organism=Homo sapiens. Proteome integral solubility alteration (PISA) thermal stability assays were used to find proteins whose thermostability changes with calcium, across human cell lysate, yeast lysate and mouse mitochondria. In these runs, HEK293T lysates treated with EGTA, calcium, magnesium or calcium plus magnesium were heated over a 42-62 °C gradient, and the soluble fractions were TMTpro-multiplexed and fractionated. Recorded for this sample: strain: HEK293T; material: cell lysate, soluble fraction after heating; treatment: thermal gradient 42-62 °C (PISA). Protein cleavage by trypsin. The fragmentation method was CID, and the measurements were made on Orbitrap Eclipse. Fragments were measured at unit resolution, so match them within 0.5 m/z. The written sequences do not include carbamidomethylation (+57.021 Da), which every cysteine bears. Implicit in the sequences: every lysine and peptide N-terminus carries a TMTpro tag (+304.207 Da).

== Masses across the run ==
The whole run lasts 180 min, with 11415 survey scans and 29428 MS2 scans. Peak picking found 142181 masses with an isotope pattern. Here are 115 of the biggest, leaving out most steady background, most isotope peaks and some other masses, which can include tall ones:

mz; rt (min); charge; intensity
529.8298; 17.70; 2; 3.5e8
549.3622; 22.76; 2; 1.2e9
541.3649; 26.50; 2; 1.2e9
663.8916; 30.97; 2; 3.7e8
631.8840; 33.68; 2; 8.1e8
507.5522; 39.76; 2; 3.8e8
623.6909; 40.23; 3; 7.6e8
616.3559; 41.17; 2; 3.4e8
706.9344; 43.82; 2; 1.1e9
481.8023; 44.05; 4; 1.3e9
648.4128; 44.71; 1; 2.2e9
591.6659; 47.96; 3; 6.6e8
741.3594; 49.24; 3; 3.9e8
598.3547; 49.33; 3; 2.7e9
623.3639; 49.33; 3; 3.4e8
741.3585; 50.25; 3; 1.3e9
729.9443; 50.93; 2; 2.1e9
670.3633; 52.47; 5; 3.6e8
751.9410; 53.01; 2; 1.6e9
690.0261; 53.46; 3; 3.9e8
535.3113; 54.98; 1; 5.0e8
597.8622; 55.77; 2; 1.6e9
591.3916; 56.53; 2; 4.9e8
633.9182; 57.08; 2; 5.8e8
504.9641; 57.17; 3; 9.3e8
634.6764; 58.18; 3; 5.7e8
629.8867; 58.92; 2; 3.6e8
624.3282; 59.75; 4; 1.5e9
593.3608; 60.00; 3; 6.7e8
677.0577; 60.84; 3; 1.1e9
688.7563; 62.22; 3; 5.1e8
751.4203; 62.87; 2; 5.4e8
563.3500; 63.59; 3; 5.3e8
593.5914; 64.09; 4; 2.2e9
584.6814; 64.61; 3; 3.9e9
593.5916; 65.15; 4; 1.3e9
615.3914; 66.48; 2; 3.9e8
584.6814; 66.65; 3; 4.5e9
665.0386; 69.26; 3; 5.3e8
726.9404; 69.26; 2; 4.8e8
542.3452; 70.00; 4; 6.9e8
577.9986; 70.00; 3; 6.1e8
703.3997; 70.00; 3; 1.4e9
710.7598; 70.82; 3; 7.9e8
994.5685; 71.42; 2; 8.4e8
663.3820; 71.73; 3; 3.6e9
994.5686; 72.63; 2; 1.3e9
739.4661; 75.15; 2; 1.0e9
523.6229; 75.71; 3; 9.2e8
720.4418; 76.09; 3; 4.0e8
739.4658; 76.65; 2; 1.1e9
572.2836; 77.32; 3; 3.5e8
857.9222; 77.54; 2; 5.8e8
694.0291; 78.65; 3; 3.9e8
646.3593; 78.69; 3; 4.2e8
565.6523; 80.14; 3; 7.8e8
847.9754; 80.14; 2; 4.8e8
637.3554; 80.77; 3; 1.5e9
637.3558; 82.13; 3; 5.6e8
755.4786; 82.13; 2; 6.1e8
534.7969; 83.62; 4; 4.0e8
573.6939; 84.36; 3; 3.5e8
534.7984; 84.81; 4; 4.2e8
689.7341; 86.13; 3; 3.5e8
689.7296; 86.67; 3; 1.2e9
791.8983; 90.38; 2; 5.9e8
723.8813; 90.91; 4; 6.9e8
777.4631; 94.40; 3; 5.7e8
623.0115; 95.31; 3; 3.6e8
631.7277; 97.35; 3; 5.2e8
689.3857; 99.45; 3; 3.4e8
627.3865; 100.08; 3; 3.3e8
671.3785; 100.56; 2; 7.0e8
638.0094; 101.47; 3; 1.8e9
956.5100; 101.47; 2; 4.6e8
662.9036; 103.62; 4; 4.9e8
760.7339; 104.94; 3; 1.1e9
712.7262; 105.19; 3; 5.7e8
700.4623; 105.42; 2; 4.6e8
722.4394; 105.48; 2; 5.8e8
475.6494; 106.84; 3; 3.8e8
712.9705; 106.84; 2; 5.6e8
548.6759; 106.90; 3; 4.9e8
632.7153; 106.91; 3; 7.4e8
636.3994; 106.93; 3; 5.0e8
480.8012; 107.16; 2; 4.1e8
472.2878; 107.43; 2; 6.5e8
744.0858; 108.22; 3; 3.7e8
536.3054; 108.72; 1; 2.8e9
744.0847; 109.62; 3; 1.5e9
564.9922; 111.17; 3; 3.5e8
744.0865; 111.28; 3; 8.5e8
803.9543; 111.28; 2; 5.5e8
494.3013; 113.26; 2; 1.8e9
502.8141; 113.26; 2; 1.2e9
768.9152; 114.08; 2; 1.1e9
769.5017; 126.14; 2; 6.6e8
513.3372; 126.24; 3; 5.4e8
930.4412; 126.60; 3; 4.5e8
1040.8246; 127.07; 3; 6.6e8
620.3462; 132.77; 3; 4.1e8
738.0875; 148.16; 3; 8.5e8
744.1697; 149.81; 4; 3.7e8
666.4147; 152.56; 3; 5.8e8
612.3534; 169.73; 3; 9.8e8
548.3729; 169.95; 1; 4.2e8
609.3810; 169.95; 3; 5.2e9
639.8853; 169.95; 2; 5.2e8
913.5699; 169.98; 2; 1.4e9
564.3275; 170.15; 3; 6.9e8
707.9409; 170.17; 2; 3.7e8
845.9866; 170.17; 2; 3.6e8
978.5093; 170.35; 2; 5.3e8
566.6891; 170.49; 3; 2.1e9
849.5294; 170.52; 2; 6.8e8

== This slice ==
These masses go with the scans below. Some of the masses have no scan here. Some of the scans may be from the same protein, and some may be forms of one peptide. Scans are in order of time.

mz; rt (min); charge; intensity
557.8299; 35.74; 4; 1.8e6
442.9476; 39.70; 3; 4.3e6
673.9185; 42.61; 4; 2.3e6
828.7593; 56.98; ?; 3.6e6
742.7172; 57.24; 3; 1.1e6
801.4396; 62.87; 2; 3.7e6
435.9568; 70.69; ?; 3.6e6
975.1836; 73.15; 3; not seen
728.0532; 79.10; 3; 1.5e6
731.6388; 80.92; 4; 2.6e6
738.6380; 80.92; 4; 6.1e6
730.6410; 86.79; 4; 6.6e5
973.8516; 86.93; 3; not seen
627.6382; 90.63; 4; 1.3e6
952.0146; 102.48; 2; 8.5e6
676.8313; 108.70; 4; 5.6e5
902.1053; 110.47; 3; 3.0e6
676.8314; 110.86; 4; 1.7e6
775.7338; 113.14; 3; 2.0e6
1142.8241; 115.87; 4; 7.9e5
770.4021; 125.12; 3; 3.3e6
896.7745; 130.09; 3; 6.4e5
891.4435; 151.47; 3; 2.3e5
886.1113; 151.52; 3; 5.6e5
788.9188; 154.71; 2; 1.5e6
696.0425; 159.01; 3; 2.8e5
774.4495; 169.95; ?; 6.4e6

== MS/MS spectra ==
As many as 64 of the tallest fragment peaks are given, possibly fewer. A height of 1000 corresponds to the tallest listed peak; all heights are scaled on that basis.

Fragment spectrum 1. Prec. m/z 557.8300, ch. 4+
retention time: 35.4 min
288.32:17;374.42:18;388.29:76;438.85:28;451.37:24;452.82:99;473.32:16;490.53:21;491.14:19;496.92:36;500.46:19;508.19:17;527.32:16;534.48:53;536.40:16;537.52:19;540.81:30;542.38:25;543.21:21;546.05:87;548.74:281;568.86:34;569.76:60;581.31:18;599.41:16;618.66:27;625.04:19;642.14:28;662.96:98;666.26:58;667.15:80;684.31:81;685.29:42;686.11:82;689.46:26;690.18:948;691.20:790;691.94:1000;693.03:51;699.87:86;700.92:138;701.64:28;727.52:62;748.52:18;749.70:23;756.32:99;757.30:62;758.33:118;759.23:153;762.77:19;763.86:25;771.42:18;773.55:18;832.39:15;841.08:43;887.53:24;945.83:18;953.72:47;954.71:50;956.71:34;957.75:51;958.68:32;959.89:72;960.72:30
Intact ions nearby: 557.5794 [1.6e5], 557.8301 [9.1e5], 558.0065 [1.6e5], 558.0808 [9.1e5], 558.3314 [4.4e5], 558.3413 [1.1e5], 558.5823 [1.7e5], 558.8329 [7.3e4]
Fragment matches:
- 758.33: b4-NH3
- 452.82: b5++
- 662.96: y6++
- 546.05: b6++
- 727.52: y7++
- 841.08: b9++
- 451.37: y1
Proposed peptides:
1. NRAEEWASKPK - 99%
From: Probable E3 ubiquitin-protein ligase IRF2BPL (IRF2BPL, Q9H1B7)

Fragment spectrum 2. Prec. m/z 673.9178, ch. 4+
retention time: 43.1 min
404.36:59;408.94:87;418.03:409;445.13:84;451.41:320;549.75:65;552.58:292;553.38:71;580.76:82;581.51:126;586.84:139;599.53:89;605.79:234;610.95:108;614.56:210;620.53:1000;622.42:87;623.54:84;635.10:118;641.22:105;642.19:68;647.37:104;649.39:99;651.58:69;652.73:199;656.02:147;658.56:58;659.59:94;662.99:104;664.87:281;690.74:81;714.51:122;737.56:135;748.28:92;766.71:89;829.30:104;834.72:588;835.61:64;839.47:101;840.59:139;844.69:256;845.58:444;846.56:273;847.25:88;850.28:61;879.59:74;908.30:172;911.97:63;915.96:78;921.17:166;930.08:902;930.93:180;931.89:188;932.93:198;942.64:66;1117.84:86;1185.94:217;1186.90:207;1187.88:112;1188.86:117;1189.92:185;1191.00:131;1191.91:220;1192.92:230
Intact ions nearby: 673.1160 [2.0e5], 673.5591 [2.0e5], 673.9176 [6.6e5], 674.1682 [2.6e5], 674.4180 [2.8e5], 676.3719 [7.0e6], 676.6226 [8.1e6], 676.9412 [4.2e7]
Fragment matches:
- 620.53: b8+++
- 930.08: b8++
- 834.72: y5
- 418.03: y5++
- 451.41: y1
- 552.58: y2
- 737.56: y4
- 829.30: b6++
- 879.59: b7++
- 553.38: y2 iso1
- 835.61: y5 iso1
Proposed peptides:
1. KYKPLNTTPNATK - 98%
From: Serine/threonine-protein phosphatase 1 regulatory subunit 10 (PPP1R10, Q96QC0)

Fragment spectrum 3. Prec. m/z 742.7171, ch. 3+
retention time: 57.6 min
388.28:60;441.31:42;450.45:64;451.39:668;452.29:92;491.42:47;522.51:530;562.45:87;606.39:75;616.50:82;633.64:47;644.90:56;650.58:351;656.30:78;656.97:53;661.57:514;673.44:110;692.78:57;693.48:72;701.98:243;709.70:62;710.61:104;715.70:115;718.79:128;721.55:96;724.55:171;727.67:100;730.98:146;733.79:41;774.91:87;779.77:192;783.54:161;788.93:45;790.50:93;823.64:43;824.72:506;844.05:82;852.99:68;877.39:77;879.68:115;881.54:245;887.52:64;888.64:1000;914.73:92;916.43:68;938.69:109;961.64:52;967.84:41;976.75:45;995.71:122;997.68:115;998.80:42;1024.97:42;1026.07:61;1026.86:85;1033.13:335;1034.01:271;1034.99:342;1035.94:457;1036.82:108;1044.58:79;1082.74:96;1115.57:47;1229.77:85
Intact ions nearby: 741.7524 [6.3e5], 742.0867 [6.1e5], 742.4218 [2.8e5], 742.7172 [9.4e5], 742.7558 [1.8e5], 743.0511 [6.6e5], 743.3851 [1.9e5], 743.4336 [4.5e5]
Fragment matches:
- 888.64: b14++
- 451.39: y1
- 522.51: y2
- 661.57: b4
- 824.72: b5
- 650.58: y3
- 881.54: b6
- 701.98: y10++
- 724.55: b11++
- 783.54: y11++
- 995.71: b8
- 715.70: b11-H2O++
- 879.68: b14-H2O++
- 997.68: y5
- 673.44: y9++
- 938.69: b7
- 1082.74: b9
- 452.29: y1 iso1
- 562.45: b3
- 1229.77: b10
- 616.50: y7++
- 844.05: b13-H2O++
- 852.99: b13++
- 644.90: y8++
- 491.42: b2
- 788.93: b12++
- 998.80: y5 iso1
Proposed peptides:
1. SVAVYGGGSM[+15.9949]W[+31.9898]EQAK - 90%
From: ATP-dependent RNA helicase DDX42 (DDX42, Q86XP3)

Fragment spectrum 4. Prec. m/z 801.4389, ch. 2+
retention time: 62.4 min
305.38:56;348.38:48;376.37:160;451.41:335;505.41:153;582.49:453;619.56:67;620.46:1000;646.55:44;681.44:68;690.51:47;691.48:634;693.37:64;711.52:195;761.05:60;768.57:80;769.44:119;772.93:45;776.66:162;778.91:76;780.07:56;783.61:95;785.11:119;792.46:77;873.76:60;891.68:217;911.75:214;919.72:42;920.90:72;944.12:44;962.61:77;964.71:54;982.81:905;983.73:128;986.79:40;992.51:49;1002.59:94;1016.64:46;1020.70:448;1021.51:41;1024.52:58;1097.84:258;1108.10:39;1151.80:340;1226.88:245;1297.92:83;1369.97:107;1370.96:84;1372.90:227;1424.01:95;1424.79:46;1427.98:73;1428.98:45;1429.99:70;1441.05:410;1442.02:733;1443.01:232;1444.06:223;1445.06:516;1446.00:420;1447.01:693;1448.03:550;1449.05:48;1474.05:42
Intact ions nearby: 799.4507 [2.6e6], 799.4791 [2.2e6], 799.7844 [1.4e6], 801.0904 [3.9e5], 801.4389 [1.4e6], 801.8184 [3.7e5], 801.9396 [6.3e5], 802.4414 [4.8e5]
Fragment matches:
- 620.46: b3
- 982.81: y6
- 691.48: b4
- 582.49: y2
- 1020.70: b7
- 1151.80: b8
- 451.41: y1
- 1097.84: y7
- 1226.88: y8
- 891.68: b6
- 911.75: y5
- 711.52: y3
- 776.66: a5
- 376.37: b1
- 505.41: b2
- 983.73: y6 iso1
- 1002.59: b7-H2O
- 873.76: b6-H2O
- 964.71: y6-H2O
- 348.38: a1
- 1021.51: b7 iso1
Proposed peptides:
1. AEDALSEMK - 99%
From: Ankycorbin (RAI14, Q9P0K7)

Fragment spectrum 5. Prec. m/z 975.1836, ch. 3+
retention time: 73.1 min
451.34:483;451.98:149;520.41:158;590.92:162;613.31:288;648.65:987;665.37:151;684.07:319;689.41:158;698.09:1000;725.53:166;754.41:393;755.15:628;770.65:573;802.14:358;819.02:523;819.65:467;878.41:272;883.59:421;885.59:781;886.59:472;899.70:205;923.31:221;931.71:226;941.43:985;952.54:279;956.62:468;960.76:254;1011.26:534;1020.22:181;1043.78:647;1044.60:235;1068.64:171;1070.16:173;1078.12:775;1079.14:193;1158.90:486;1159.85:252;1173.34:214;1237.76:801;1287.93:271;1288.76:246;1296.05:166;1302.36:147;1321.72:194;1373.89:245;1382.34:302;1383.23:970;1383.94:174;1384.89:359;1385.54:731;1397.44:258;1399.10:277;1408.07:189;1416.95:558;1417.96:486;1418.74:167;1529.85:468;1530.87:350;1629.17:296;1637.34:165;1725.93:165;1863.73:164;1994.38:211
Fragment matches:
- 698.09: b7++
- 648.65: b6++
- 941.43: b11++
- 885.59: y4
- 1043.78: y6
- 770.65: y3
- 1416.95: y9
- 1011.26: b13-H2O++
- 819.02: b9++
- 1417.96: y9 iso1
- 1158.90: y7
- 451.34: y1
- 886.59: y4 iso1
- 1529.85: y10
- 956.62: y5
- 883.59: b10++
- 754.41: b8++
- 1530.87: y10 iso1
- 1629.17: y11
- 613.31: b5++
- 1287.93: y8
- 1159.85: y7 iso1
- 1288.76: y8 iso1
- 1044.60: y6 iso1
- 1020.22: b13++
- 1068.64: b14-H2O++
- 1296.05: b6
Proposed peptides:
1. KQEETAVLEEDSADW[+3.9949]EK - 85%
2. something else - 15%
From: Synapse-associated protein 1 (SYAP1, Q96A49)

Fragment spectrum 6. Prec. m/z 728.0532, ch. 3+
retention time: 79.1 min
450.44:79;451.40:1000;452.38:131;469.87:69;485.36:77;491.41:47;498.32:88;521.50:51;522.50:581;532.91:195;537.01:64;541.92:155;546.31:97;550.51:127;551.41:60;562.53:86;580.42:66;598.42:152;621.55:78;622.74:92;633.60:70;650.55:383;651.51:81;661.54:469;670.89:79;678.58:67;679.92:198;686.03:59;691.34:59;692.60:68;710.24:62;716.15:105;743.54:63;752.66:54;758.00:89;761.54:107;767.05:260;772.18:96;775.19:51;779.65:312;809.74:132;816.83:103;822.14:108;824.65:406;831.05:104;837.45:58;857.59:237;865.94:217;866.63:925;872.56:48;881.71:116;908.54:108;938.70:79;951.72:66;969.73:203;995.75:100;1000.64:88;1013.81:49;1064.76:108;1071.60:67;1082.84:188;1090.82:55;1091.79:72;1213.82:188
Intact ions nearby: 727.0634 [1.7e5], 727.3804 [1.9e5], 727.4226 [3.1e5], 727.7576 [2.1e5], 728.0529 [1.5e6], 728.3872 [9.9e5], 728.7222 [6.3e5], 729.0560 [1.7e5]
Compared with scan 3, this peptide measures about 43.99 Da lighter. Shared peaks include that scan's b5, b6, b7, b8, b9, y1, y2 and y3. Moved by the same mass, divided by the ion's charge: that scan's b12++ to 767.05, b13++ to 831.05, b14++ to 866.63, y10++ to 679.92, y11++ to 761.54.
Fragment matches:
- 451.40: y1
- 866.63: b14++
- 522.50: y2
- 661.54: b4
- 824.65: b5
- 650.55: y3
- 779.65: y4
- 767.05: b12++
- 857.59: b14-H2O++
- 969.73: y5
- 679.92: y10++
- 532.91: b9-H2O++
- 1082.84: b9
- 1213.82: b10
- 541.92: b9++
- 452.38: y1 iso1
- 881.71: b6
- 1064.76: b9-H2O
- 822.14: b13-H2O++
- 761.54: y11++
- 831.05: b13++
- 995.75: b8
- 758.00: b12-H2O++
- 498.32: b8++
- 562.53: b3
- 938.70: b7
- 469.87: b7++
- 951.72: y5-H2O
- 752.66: y11-H2O++
- 491.41: b2
Proposed peptides:
1. SVAVYGGGSMW[+3.9949]EQAK - 90%
From: ATP-dependent RNA helicase DDX42 (DDX42, Q86XP3)

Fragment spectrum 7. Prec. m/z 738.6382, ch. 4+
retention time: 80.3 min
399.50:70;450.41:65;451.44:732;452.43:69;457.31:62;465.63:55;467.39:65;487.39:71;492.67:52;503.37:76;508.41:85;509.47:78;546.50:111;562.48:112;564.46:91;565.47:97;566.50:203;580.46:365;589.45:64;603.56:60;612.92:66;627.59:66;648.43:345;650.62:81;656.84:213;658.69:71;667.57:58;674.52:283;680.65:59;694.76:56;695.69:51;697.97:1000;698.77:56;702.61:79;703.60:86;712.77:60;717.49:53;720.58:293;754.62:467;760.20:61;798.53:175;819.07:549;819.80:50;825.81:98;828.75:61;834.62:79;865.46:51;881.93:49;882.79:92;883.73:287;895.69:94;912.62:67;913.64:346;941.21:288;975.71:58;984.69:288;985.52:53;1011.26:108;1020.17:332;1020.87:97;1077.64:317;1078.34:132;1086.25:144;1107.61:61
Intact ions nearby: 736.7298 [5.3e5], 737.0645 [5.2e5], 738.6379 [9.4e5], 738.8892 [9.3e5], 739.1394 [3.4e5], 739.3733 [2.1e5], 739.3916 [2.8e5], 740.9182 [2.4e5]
Compared with scan 5, the neutral mass is about 27.99 Da heavier. The peaks in common include that scan's b6++, b7++, b8++, b9++, b10++, b11++, b13++ and y1. Moved by the same mass: that scan's y3 to 798.53, y4 to 913.64.
Fragment matches:
- 697.97: b7++
- 451.44: y1
- 819.07: b9++
- 754.62: b8++
- 580.46: y2
- 913.64: y4
- 648.43: b6++
- 1020.17: b13++
- 1077.64: b14++
- 941.21: b11++
- 984.69: b12++ or y5
- 883.73: b10++
- 798.53: y3
- 562.48: y2-H2O or b4++
- 1011.26: b13-H2O++
- 452.43: y1 iso1
- 612.92: b5++
- 457.31: y4++
Proposed peptides:
1. KQEETAVLEEDSADW[+31.9898]EK - 90%
From: Synapse-associated protein 1 (SYAP1, Q96A49)

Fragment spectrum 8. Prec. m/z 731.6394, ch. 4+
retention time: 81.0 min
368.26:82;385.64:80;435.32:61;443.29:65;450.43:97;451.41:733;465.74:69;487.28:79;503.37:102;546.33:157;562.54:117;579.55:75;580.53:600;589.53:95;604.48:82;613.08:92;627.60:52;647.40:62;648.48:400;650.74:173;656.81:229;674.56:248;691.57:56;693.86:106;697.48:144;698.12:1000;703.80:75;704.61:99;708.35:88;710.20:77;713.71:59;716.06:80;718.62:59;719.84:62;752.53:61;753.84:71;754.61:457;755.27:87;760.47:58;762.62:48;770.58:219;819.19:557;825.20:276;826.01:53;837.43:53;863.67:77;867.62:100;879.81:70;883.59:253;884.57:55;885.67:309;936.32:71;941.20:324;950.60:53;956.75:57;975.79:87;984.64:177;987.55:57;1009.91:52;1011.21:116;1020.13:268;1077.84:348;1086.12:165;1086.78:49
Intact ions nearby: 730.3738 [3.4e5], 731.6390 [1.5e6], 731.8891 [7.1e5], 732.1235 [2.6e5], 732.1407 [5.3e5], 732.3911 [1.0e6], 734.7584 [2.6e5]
The same neutral mass as scan 5, in a different charge state, but 8 min later. The peaks in common include that scan's b8++, b9++, b10++, b11++, b13++, y1, y3 and y4.
Fragment matches:
- 698.12: b7++
- 451.41: y1
- 580.53: y2
- 819.19: b9++
- 754.61: b8++
- 648.48: b6++
- 1077.84: b14++
- 941.20: b11++
- 885.67: y4
- 1020.13: b13++
- 883.59: b10++
- 770.58: y3
- 984.64: b12++
- 562.54: b4++ or y2-H2O
- 1011.21: b13-H2O++
- 867.62: y4-H2O
- 613.08: b5++
- 975.79: b12-H2O++
- 752.53: y3-H2O
Proposed peptides:
1. KQEETAVLEEDSADW[+3.9949]EK - 90%
From: Synapse-associated protein 1 (SYAP1, Q96A49)

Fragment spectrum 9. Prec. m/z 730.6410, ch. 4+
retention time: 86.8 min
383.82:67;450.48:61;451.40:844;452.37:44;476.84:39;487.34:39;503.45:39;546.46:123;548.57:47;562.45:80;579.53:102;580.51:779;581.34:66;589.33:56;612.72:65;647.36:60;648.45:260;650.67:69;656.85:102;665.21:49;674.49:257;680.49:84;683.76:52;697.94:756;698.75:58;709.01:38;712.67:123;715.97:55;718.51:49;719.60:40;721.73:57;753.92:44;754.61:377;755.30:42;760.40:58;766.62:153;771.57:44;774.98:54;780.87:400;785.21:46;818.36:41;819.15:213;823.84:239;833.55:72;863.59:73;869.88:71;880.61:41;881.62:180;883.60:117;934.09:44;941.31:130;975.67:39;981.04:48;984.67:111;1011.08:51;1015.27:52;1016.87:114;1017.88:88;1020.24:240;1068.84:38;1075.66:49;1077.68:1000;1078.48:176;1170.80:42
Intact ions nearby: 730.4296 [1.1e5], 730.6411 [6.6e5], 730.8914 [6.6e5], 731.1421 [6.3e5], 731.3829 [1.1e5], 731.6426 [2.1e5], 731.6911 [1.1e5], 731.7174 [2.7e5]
Compared with scan 8, the neutral mass is about 3.99 Da lighter. The peaks in common include scan 8's b9++, b10++, b11++, b12++, b13++, b14++, y1 and y2. Shifted by that mass: that scan's y3 to 766.62, y4 to 881.62.
Fragment matches:
- 1077.68: b14++
- 451.40: y1
- 580.51: y2
- 697.94: b7++ or y9-H2O++
- 754.61: b8++
- 648.45: b6++
- 1020.24: b13++
- 819.15: b9++
- 881.62: y4
- 766.62: y3
- 941.31: b11++
- 883.60: b10++
- 984.67: b12++
- 863.59: y4-H2O
- 581.34: y2 iso1
- 452.37: y1 iso1
- 1170.80: b15++
Proposed peptides:
1. KQEETAVLEEDSADWEK - 99%
From: Synapse-associated protein 1 (SYAP1, Q96A49)

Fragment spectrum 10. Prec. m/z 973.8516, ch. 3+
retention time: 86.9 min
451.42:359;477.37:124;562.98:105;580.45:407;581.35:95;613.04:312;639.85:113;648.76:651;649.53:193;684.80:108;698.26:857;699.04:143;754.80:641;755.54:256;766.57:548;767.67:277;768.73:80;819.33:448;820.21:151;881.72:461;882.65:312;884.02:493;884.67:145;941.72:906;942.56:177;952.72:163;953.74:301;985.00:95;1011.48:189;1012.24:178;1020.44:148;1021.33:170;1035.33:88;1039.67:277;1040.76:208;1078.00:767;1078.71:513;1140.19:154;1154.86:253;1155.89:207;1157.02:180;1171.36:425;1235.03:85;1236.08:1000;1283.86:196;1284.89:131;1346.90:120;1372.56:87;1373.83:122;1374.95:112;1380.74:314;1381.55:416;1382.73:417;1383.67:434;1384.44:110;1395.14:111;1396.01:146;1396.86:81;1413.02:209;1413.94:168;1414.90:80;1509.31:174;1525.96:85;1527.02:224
The same neutral mass as scan 9, in a different charge state and at about the same time. Shared peaks include scan 9's b9++, b12++, b13++, b14++, y1, y2, y3 and y4.
Fragment matches:
- 698.26: b7++
- 1078.00: b14++
- 648.76: b6++
- 754.80: b8++
- 766.57: y3
- 881.72: y4
- 819.33: b9++
- 580.45: y2
- 451.42: y1
- 882.65: y4 iso1
- 613.04: b5++
- 1039.67: y6
- 767.67: y3 iso1
- 1040.76: y6 iso1
- 1283.86: y8
- 952.72: y5
- 1020.44: b13++
- 1284.89: y8 iso1
- 581.35: y2 iso1
- 985.00: b12++
- 1525.96: y10
Proposed peptides:
1. KQEETAVLEEDSADWEK - 99%
From: Synapse-associated protein 1 (SYAP1, Q96A49)

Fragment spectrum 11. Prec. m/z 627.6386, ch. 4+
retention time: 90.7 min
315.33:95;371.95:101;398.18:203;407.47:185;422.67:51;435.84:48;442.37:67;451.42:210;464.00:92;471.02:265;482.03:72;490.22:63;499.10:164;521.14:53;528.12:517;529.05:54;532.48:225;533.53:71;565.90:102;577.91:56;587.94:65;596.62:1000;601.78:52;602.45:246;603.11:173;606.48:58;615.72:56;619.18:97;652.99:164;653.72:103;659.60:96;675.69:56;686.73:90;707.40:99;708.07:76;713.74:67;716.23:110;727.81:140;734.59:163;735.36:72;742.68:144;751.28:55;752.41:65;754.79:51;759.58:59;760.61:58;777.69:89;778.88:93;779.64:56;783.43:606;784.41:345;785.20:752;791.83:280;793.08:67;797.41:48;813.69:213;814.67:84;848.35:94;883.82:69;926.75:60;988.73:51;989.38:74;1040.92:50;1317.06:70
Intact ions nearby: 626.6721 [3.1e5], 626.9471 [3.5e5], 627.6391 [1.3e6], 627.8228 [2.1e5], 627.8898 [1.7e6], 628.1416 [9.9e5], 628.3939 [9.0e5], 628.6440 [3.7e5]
Fragment matches:
- 596.62: y5++
- 528.12: y4++ or y8+++
- 791.83: y8++
- 471.02: y3++
- 602.45: b8++
- 532.48: b2
- 813.69: b5
- 451.42: y1
- 407.47: b5++
- 652.99: y6++
- 734.59: y7++
- 742.68: b4
- 727.81: b10++
- 565.90: y9+++
- 371.95: b4++
- 315.33: b3++
- 848.35: y9++
- 464.00: b6++
- 686.73: b13+++
- 814.67: b5 iso1
- 533.53: b2 iso1
- 1317.06: b9
- 490.22: y7+++
- 926.75: b6
- 521.14: b7++
- 988.73: y12++
- 1040.92: b7
Proposed peptides:
1. NIPLALNYIHNGKK - 99%
From: Zinc finger protein 521 (ZNF521, Q96K83)

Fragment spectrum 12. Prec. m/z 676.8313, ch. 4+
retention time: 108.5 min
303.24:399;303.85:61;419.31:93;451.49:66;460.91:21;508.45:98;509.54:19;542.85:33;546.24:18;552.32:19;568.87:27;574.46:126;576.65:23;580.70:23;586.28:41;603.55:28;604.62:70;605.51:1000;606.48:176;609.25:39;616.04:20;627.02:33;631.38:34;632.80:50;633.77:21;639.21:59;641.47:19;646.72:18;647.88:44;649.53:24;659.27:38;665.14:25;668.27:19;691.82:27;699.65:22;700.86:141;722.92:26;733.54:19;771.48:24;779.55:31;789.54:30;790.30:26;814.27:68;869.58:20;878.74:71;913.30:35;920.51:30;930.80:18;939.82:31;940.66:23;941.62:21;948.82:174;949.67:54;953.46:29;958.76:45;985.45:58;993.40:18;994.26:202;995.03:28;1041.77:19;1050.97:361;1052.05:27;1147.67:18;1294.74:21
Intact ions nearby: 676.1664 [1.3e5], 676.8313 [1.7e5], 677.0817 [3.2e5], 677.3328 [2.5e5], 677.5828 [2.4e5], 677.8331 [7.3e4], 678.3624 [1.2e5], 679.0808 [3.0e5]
Fragment matches:
- 605.51: y3
- 303.24: y3++
- 994.26: b14++
- 606.48: y3 iso1
- 574.46: b8++
- 508.45: y2
- 419.31: b1
- 451.49: y1
- 647.88: b9++
- 631.38: b3
- 779.55: y10++
- 920.51: b6
- 1294.74: b9
- 509.54: y2 iso1
- 1147.67: b8
Proposed peptides:
1. NPDGTMNLM[+15.9949]NW[+31.9898]ECAIPGK - 80%
2. something else - 20%
From: SUMO-conjugating enzyme UBC9 (UBE2I, P63279), if the peptide is right

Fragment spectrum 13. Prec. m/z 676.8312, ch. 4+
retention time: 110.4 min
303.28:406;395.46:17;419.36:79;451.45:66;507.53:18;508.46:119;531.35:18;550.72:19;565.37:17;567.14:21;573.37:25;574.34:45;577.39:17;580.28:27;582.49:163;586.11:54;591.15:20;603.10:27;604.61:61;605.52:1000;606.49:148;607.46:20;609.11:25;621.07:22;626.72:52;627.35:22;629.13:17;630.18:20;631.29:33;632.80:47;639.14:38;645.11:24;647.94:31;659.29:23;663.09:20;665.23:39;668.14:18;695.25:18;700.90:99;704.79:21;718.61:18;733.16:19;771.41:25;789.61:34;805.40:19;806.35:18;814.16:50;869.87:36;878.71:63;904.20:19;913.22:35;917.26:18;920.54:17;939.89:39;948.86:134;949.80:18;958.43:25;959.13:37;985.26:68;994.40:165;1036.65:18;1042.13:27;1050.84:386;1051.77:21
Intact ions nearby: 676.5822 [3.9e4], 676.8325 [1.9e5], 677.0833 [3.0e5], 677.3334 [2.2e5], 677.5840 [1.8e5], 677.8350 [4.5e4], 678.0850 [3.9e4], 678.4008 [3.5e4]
Fragment matches:
- 605.52: y3
- 303.28: y3++
- 1050.84: b15++
- 994.40: b14++
- 606.49: y3 iso1
- 508.46: y2
- 419.36: b1
- 451.45: y1
- 878.71: b12++
- 814.16: b11++
- 631.29: b3
- 647.94: b9++
Proposed peptides:
1. NPDGTMNLM[+15.9949]NW[+31.9898]ECAIPGK - 75%
2. NPDGTM[+15.9949]NLMNW[+31.9898]ECAIPGK - 10%
The doubt is over which residue is modified.
From: SUMO-conjugating enzyme UBC9 (UBE2I, P63279)

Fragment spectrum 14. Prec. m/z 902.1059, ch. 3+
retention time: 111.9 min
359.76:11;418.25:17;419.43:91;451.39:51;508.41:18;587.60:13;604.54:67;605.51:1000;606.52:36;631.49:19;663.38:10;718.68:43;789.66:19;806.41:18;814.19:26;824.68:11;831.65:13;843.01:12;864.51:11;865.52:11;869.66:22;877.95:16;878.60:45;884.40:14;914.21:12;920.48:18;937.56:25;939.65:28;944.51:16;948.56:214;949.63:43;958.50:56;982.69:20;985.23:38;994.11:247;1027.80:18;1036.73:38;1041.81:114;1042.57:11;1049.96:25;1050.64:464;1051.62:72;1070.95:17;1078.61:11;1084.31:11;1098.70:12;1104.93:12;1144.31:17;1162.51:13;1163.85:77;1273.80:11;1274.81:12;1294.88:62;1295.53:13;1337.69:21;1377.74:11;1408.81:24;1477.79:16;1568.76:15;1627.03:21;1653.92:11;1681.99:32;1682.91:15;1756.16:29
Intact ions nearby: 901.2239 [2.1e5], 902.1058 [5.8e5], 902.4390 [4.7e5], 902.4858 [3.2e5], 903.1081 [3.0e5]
Fragment matches:
- 605.51: y3
- 1050.64: b15++
- 994.11: b14++
- 1041.81: b15-H2O++
- 419.43: b1
- 1294.88: b9
- 451.39: y1
- 878.60: b12++
- 718.68: y4
- 985.23: b14-H2O++
- 606.52: y3 iso1
- 1756.16: b12
- 814.19: b11++
- 1408.81: b10
- 869.66: b12-H2O++
- 1627.03: b11
Proposed peptides:
1. NPDGTMNLM[+15.9949]NW[+31.9898]ECAIPGK - 80%
2. NPDGTM[+15.9949]NLMNW[+31.9898]ECAIPGK - 10%
The doubt is over which residue is modified.
From: SUMO-conjugating enzyme UBC9 (UBE2I, P63279)

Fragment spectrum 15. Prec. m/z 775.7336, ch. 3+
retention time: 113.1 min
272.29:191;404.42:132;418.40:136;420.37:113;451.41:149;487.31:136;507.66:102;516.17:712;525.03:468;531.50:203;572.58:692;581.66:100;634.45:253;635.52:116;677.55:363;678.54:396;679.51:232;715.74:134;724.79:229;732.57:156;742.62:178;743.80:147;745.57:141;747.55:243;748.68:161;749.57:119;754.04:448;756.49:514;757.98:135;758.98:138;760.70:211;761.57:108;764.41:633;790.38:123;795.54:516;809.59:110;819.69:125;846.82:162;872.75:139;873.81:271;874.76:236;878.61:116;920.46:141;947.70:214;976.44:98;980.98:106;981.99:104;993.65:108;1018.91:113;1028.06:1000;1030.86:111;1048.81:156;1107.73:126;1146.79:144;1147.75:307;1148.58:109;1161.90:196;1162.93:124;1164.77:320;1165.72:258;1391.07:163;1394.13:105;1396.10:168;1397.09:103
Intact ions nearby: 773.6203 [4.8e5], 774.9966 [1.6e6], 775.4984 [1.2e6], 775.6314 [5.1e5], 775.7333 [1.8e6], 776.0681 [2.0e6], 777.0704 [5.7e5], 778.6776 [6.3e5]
Fragment matches:
- 525.03: b7++
- 754.04: y13++
- 1164.77: y10
- 1165.72: y10 iso1
- 634.45: y5
- 747.55: y6
- 724.79: b11++
- 947.70: b6
- 531.50: b2
- 1161.90: b8
- 272.29: y2
- 846.82: b13++
- 1048.81: b7
- 732.57: b4
- 487.31: y4
- 418.40: b1
- 1107.73: y9
- 819.69: b5
- 1162.93: b8 iso1
- 790.38: b12++
- 635.52: y5 iso1
- 878.61: y7
- 993.65: y8
Proposed peptides:
1. LLSNSQTLGNDMLM[+15.9949]NTPR - 98%
From: TIMELESS-interacting protein (TIPIN, Q9BVW5)

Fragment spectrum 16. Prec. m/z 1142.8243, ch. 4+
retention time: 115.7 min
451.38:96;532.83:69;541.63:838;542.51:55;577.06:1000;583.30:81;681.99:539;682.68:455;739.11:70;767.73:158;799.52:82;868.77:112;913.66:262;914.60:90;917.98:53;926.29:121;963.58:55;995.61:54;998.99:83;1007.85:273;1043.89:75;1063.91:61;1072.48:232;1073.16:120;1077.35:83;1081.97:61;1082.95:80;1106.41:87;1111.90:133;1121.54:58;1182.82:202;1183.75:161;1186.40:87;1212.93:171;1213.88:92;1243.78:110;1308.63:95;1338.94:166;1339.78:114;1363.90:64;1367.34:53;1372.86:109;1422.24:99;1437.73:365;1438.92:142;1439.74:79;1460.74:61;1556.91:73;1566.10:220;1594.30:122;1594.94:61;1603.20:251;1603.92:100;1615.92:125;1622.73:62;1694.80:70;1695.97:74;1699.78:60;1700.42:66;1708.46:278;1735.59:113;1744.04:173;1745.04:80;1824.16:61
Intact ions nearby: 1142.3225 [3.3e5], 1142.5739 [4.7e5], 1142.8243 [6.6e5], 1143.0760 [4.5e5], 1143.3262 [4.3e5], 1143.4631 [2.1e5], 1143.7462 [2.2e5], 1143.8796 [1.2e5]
Fragment matches:
- 577.06: y5++
- 541.63: y4++
- 681.99: y7++
- 1708.46: b28++
- 913.66: b5
- 1566.10: b12 or y22++
- 1182.82: b8
- 1744.04: b29++
- 1212.93: b19++
- 1338.94: b10
- 1183.75: b8 iso1
- 1111.90: b7
- 1594.30: b26-H2O++
- 1339.78: b10 iso1
- 1243.78: y17++
- 1372.86: y19++
- 451.38: y1
- 1308.63: y18++
- 914.60: b5 iso1
- 1186.40: y16++
- 799.52: b4
- 1556.91: y22-H2O++
- 1363.90: y19-H2O++
- 1081.97: y4
- 1824.16: b14
- 1063.91: y4-H2O
Proposed peptides:
1. YMAENPTAGVVQEEEEDNLEYDSDGN[+0.9840]PIAPTKK with an M+1 precursor - 50%
2. YMAENPTAGVVQEEEEDN[+0.9840]LEYDSDGNPIAPTKK with an M+1 precursor - 25%
3. YMAENPTAGVVQEEEEDNLEYDSDGNPIAPTKK with an M+2 precursor - 15%
Deamidation and a 13C precursor both add about 1 Da.
From: ATP-dependent RNA helicase DDX42 (DDX42, Q86XP3)

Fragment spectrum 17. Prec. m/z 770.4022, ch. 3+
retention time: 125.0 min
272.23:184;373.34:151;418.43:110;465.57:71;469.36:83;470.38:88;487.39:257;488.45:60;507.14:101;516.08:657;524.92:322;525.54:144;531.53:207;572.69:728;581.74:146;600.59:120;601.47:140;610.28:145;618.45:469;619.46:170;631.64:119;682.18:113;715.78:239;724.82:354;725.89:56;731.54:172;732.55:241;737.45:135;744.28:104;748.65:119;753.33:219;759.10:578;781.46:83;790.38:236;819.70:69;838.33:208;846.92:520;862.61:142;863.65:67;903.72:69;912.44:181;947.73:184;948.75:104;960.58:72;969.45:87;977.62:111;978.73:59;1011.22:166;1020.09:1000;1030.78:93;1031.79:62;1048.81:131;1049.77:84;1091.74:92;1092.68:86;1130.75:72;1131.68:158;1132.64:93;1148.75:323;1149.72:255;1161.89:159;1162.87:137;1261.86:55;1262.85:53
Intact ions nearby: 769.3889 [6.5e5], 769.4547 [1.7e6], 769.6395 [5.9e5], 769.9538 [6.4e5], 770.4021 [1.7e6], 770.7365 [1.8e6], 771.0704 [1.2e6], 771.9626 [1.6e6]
Compared with scan 15, the neutral mass is about 15.99 Da lighter. Shared peaks include that scan's b6, b7, b7++, b8, b11++, b12++, y2 and y4. Moved by the same mass: that scan's y5 to 618.45, y6 to 731.54, y7 to 862.61, y8 to 977.62, y9 to 1091.74.
Fragment matches:
- 618.45: y5
- 724.82: b11++
- 1148.75: y10
- 524.92: b7++
- 487.39: y4
- 1149.72: y10 iso1
- 732.55: b4
- 790.38: b12++
- 531.53: b2
- 272.23: y2
- 947.73: b6
- 912.44: b14++
- 731.54: y6
- 619.46: y5 iso1
- 1161.89: b8
- 373.34: y3
- 610.28: b9++
- 862.61: y7
- 1162.87: b8 iso1
- 1048.81: b7
- 631.64: y11++
- 682.18: y12++
- 977.62: y8
- 418.43: b1
- 948.75: b6 iso1
- 1030.78: b7-H2O
- 1091.74: y9
- 470.38: y4-NH3
- 969.45: b15++
- 1049.77: b7 iso1
- 469.36: y4-H2O
- 1130.75: y10-H2O
- 819.70: b5
- 863.65: y7 iso1
- 488.45: y4 iso1
- 978.73: y8 iso1
- 1261.86: y11
- 1262.85: y11 iso1
Proposed peptides:
1. LLSNSQTLGNDMLMNTPR - 99%
From: TIMELESS-interacting protein (TIPIN, Q9BVW5)

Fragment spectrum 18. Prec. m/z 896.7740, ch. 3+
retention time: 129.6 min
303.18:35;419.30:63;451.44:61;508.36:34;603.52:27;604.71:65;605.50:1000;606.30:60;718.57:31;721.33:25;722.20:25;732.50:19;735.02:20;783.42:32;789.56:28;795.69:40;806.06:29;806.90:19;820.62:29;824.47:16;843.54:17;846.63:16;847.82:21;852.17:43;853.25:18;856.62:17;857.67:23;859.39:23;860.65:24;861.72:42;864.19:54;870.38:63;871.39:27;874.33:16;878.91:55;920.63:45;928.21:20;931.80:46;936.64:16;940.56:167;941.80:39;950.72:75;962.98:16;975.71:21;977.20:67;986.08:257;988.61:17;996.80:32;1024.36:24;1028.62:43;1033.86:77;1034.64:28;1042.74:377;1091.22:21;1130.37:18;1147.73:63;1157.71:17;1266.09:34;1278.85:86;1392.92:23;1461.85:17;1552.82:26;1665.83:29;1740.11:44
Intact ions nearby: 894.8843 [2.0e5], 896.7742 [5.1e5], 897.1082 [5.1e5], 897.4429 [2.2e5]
Fragment matches:
- 605.50: y3
- 1042.74: b15++
- 986.08: b14++
- 1278.85: b9
- 977.20: b14-H2O++
- 419.30: b1
- 1147.73: b8
- 451.44: y1
- 606.30: y3 iso1
- 920.63: b6
- 861.72: b12-H2O++
- 508.36: y2
- 718.57: y4
- 806.06: b11++
- 603.52: a3
- 1091.22: b16++
Proposed peptides:
1. NPDGTMNLMNW[+31.9898]ECAIPGK - 85%
2. something else - 15%
From: SUMO-conjugating enzyme UBC9 (UBE2I, P63279)

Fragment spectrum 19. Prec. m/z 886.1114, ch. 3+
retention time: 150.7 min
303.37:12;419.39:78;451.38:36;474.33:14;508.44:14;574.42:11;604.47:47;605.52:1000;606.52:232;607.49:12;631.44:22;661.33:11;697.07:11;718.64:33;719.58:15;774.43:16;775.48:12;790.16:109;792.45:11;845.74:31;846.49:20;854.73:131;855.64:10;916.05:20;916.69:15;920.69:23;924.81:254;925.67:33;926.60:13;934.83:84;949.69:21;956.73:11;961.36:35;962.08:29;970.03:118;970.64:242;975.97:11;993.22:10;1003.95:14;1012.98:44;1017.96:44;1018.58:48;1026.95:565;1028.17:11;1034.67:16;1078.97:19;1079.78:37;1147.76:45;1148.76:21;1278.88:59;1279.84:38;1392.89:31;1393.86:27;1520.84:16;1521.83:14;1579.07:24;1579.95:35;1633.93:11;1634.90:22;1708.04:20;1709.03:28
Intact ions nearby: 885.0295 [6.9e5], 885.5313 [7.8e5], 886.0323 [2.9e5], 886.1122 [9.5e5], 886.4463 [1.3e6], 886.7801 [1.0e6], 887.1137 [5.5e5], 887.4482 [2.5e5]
Against scan 18, the neutral mass is about 31.99 Da lighter. Shared peaks include scan 18's b1, b6, b8, b9, y1, y2, y3 and y4. Shifted by that mass, divided by the ion's charge: scan 18's b11++ to 790.16, b14++ to 970.03, b15++ to 1026.95.
Fragment matches:
- 605.52: y3
- 1026.95: b15++
- 606.52: y3 iso1
- 854.73: b12++
- 970.03: b14++
- 790.16: b11++
- 934.83: y13++ or b13++
- 419.39: b1
- 1278.88: b9
- 1147.76: b8
- 1279.84: b9 iso1
- 451.38: y1
- 718.64: y4
- 845.74: b12-H2O++
- 1392.89: b10
- 1393.86: b10 iso1
- 1579.07: b11
- 920.69: b6
- 631.44: b3
- 949.69: y6
- 1148.76: b8 iso1
- 1034.67: b7
- 719.58: y4 iso1
- 508.44: y2
Proposed peptides:
1. NPDGTMNLMNWECAIPGK - 99%
From: SUMO-conjugating enzyme UBC9 (UBE2I, P63279)

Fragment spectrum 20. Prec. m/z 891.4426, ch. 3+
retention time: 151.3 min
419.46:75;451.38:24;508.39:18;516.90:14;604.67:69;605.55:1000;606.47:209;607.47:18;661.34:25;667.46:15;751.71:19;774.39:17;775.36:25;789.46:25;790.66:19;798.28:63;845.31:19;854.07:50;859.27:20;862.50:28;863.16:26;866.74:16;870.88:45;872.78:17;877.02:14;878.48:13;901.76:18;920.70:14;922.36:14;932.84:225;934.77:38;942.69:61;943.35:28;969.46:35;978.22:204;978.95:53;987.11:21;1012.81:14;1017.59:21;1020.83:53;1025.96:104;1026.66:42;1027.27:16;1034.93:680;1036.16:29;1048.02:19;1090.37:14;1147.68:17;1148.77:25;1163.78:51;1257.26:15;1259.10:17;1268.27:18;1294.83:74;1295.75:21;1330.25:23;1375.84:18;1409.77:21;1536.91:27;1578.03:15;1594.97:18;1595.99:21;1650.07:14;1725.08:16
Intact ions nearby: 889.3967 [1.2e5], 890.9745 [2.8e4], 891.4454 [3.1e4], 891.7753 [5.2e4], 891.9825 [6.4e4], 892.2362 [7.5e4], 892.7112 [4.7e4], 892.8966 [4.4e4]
Compared with scan 19, the neutral mass is about 15.99 Da heavier. Recurring here: that scan's b1, y1 and y3. Shifted by that mass, divided by the ion's charge: scan 19's b8 to 1163.78, b9 to 1294.83, b11++ to 798.28, b12++ to 862.50, b14++ to 978.22.
Fragment matches:
- 605.55: y3
- 1034.93: b15++
- 932.84: y6-NH3
- 606.47: y3 iso1
- 978.22: b14++
- 1025.96: b15-H2O++
- 419.46: b1
- 1294.83: b9
- 798.28: b11++
- 1163.78: b8
- 862.50: b12++
- 451.38: y1
- 1295.75: b9 iso1
Proposed peptides:
1. NPDGTM[+15.9949]NLMNWECAIPGK - 55%
2. NPDGTMNLM[+15.9949]NWECAIPGK - 35%
The doubt is over which residue is modified.
From: SUMO-conjugating enzyme UBC9 (UBE2I, P63279)

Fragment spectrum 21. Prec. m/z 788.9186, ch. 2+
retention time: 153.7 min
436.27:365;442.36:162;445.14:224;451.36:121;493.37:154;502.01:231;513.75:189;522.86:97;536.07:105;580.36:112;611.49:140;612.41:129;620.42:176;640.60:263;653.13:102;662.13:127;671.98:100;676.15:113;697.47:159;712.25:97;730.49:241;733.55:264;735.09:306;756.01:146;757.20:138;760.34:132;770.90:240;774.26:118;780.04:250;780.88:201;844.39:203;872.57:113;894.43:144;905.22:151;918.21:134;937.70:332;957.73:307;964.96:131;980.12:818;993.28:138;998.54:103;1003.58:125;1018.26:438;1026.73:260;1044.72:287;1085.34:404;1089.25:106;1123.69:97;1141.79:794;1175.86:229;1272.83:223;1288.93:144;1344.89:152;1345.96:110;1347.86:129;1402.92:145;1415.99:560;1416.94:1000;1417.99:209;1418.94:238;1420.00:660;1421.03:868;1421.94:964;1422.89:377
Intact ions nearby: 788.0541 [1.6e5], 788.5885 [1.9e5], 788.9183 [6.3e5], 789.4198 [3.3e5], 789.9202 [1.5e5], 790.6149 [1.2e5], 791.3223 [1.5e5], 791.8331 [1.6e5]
Fragment matches:
- 1141.79: y10
- 436.27: b1
- 937.70: y8
- 957.73: b6
- 1044.72: b7
- 733.55: y6
- 640.60: b3
- 1026.73: b7-H2O
- 780.04: precursor-H2O++
- 1175.86: b8
- 620.42: y5
- 697.47: b4
- 493.37: b2
- 1402.92: b10
- 1288.93: b9
Proposed peptides:
1. MGFGFISMINR - 99%
From: Protein lin-28 homolog B (LIN28B, Q6ZN17)

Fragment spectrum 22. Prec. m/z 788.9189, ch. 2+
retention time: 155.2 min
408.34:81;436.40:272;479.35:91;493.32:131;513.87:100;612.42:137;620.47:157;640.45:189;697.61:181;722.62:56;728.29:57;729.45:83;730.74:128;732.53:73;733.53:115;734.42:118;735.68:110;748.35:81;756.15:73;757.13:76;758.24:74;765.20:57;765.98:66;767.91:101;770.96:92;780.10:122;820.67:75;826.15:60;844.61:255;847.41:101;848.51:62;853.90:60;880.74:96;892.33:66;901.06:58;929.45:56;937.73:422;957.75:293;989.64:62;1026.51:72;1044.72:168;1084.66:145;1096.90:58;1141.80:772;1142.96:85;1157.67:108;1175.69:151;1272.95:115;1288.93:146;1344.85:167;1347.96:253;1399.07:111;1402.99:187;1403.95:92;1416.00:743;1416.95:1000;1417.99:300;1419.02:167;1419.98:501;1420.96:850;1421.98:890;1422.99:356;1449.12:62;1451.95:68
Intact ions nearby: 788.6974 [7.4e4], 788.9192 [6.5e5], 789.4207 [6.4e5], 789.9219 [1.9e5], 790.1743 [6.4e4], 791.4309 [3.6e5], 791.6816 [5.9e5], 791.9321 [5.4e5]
The same precursor as scan 21, but 2 min later. Shared peaks include that scan's b7, b8, b9, b10, y5, y6, y8 and y10.
Fragment matches:
- 1141.80: y10
- 937.73: y8
- 957.75: b6
- 436.40: b1
- 844.61: b5
- 640.45: b3
- 1402.99: b10
- 697.61: b4
- 1044.72: b7
- 620.47: y5
- 1175.69: b8
- 1288.93: b9
- 1084.66: y9
- 612.42: a3
- 493.32: b2
- 780.10: precursor-H2O++
- 733.53: y6
- 1157.67: b8-H2O
- 880.74: y7
- 1403.95: b10 iso1
- 1142.96: y10 iso1
- 408.34: a1
- 1026.51: b7-H2O
Proposed peptides:
1. MGFGFISMINR - 99%
From: Protein lin-28 homolog B (LIN28B, Q6ZN17)

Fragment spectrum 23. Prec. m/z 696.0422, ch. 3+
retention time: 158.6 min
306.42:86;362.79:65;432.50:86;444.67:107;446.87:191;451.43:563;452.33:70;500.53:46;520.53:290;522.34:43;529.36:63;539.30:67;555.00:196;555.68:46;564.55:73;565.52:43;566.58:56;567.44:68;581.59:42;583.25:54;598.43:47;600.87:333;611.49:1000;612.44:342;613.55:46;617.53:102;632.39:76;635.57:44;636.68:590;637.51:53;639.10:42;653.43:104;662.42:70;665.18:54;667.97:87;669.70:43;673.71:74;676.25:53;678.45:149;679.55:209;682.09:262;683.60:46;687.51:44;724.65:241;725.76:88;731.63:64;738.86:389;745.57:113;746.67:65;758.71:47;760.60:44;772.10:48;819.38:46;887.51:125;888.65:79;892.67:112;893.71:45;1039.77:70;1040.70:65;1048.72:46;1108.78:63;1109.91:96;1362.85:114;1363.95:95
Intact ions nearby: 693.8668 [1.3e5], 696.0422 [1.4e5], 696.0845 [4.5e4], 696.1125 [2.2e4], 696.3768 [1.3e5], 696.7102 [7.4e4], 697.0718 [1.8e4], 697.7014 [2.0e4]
Fragment matches:
- 611.49: y2
- 451.43: y1
- 738.86: b9++
- 612.44: y2 iso1
- 520.53: b6++
- 682.09: b8++
- 724.65: y3
- 446.87: b5++
- 887.51: y4
- 1362.85: b8
- 745.57: b4
- 892.67: b5
- 444.67: y4++
- 617.53: b3
- 1363.95: b8 iso1
- 725.76: y3 iso1
- 306.42: y2++
- 888.65: y4 iso1
- 1039.77: b6
- 452.33: y1 iso1
- 746.67: b4 iso1
- 893.71: b5 iso1
Proposed peptides:
1. QALQFFCYICK - 99%
From: Cip1-interacting zinc finger protein (CIZ1, Q9ULV3)

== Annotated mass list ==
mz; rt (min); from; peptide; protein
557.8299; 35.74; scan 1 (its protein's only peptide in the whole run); NRAEEWASKPK; IRF2BPL (rests on one peptide)
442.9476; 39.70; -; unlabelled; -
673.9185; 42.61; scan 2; KYKPLNTTPNATK; PPP1R10
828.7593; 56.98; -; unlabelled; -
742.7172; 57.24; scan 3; SVAVYGGGSM[+15.9949]W[+31.9898]EQAK; DDX42
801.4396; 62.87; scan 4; AEDALSEMK; RAI14
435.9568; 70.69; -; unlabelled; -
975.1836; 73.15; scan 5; KQEETAVLEEDSADW[+3.9949]EK; SYAP1
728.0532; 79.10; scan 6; SVAVYGGGSMW[+3.9949]EQAK; DDX42
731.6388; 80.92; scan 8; KQEETAVLEEDSADW[+3.9949]EK; SYAP1
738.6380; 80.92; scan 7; KQEETAVLEEDSADW[+31.9898]EK; SYAP1
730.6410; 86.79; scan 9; KQEETAVLEEDSADWEK; SYAP1
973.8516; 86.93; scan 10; KQEETAVLEEDSADWEK; SYAP1
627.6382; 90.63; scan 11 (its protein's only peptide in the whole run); NIPLALNYIHNGKK; ZNF521 (rests on one peptide)
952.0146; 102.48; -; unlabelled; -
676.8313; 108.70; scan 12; NPDGTMNLM[+15.9949]NW[+31.9898]ECAIPGK (uncertain); UBE2I, if the peptide is right
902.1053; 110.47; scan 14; NPDGTMNLM[+15.9949]NW[+31.9898]ECAIPGK (site uncertain); UBE2I
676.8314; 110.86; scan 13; NPDGTMNLM[+15.9949]NW[+31.9898]ECAIPGK (site uncertain); UBE2I
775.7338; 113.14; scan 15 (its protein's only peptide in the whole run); LLSNSQTLGNDMLM[+15.9949]NTPR; TIPIN (rests on one peptide)
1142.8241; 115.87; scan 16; YMAENPTAGVVQEEEEDNLEYDSDGN[+0.9840]PIAPTKK with an M+1 precursor (uncertain); DDX42
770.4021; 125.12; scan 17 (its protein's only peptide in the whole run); LLSNSQTLGNDMLMNTPR; TIPIN (rests on one peptide)
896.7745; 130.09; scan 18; NPDGTMNLMNW[+31.9898]ECAIPGK; UBE2I
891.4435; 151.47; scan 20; NPDGTM[+15.9949]NLMNWECAIPGK (site uncertain); UBE2I
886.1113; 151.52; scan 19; NPDGTMNLMNWECAIPGK; UBE2I
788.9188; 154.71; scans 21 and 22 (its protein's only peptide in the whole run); MGFGFISMINR; LIN28B (rests on one peptide)
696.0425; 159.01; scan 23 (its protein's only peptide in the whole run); QALQFFCYICK; CIZ1 (rests on one peptide)
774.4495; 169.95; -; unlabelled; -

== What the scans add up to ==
- Scans 3, 6 and 16: 2 peptides of ATP-dependent RNA helicase DDX42 (DDX42, Q86XP3). These scans cover residues 163-195 and 357-371 of its 938 residues.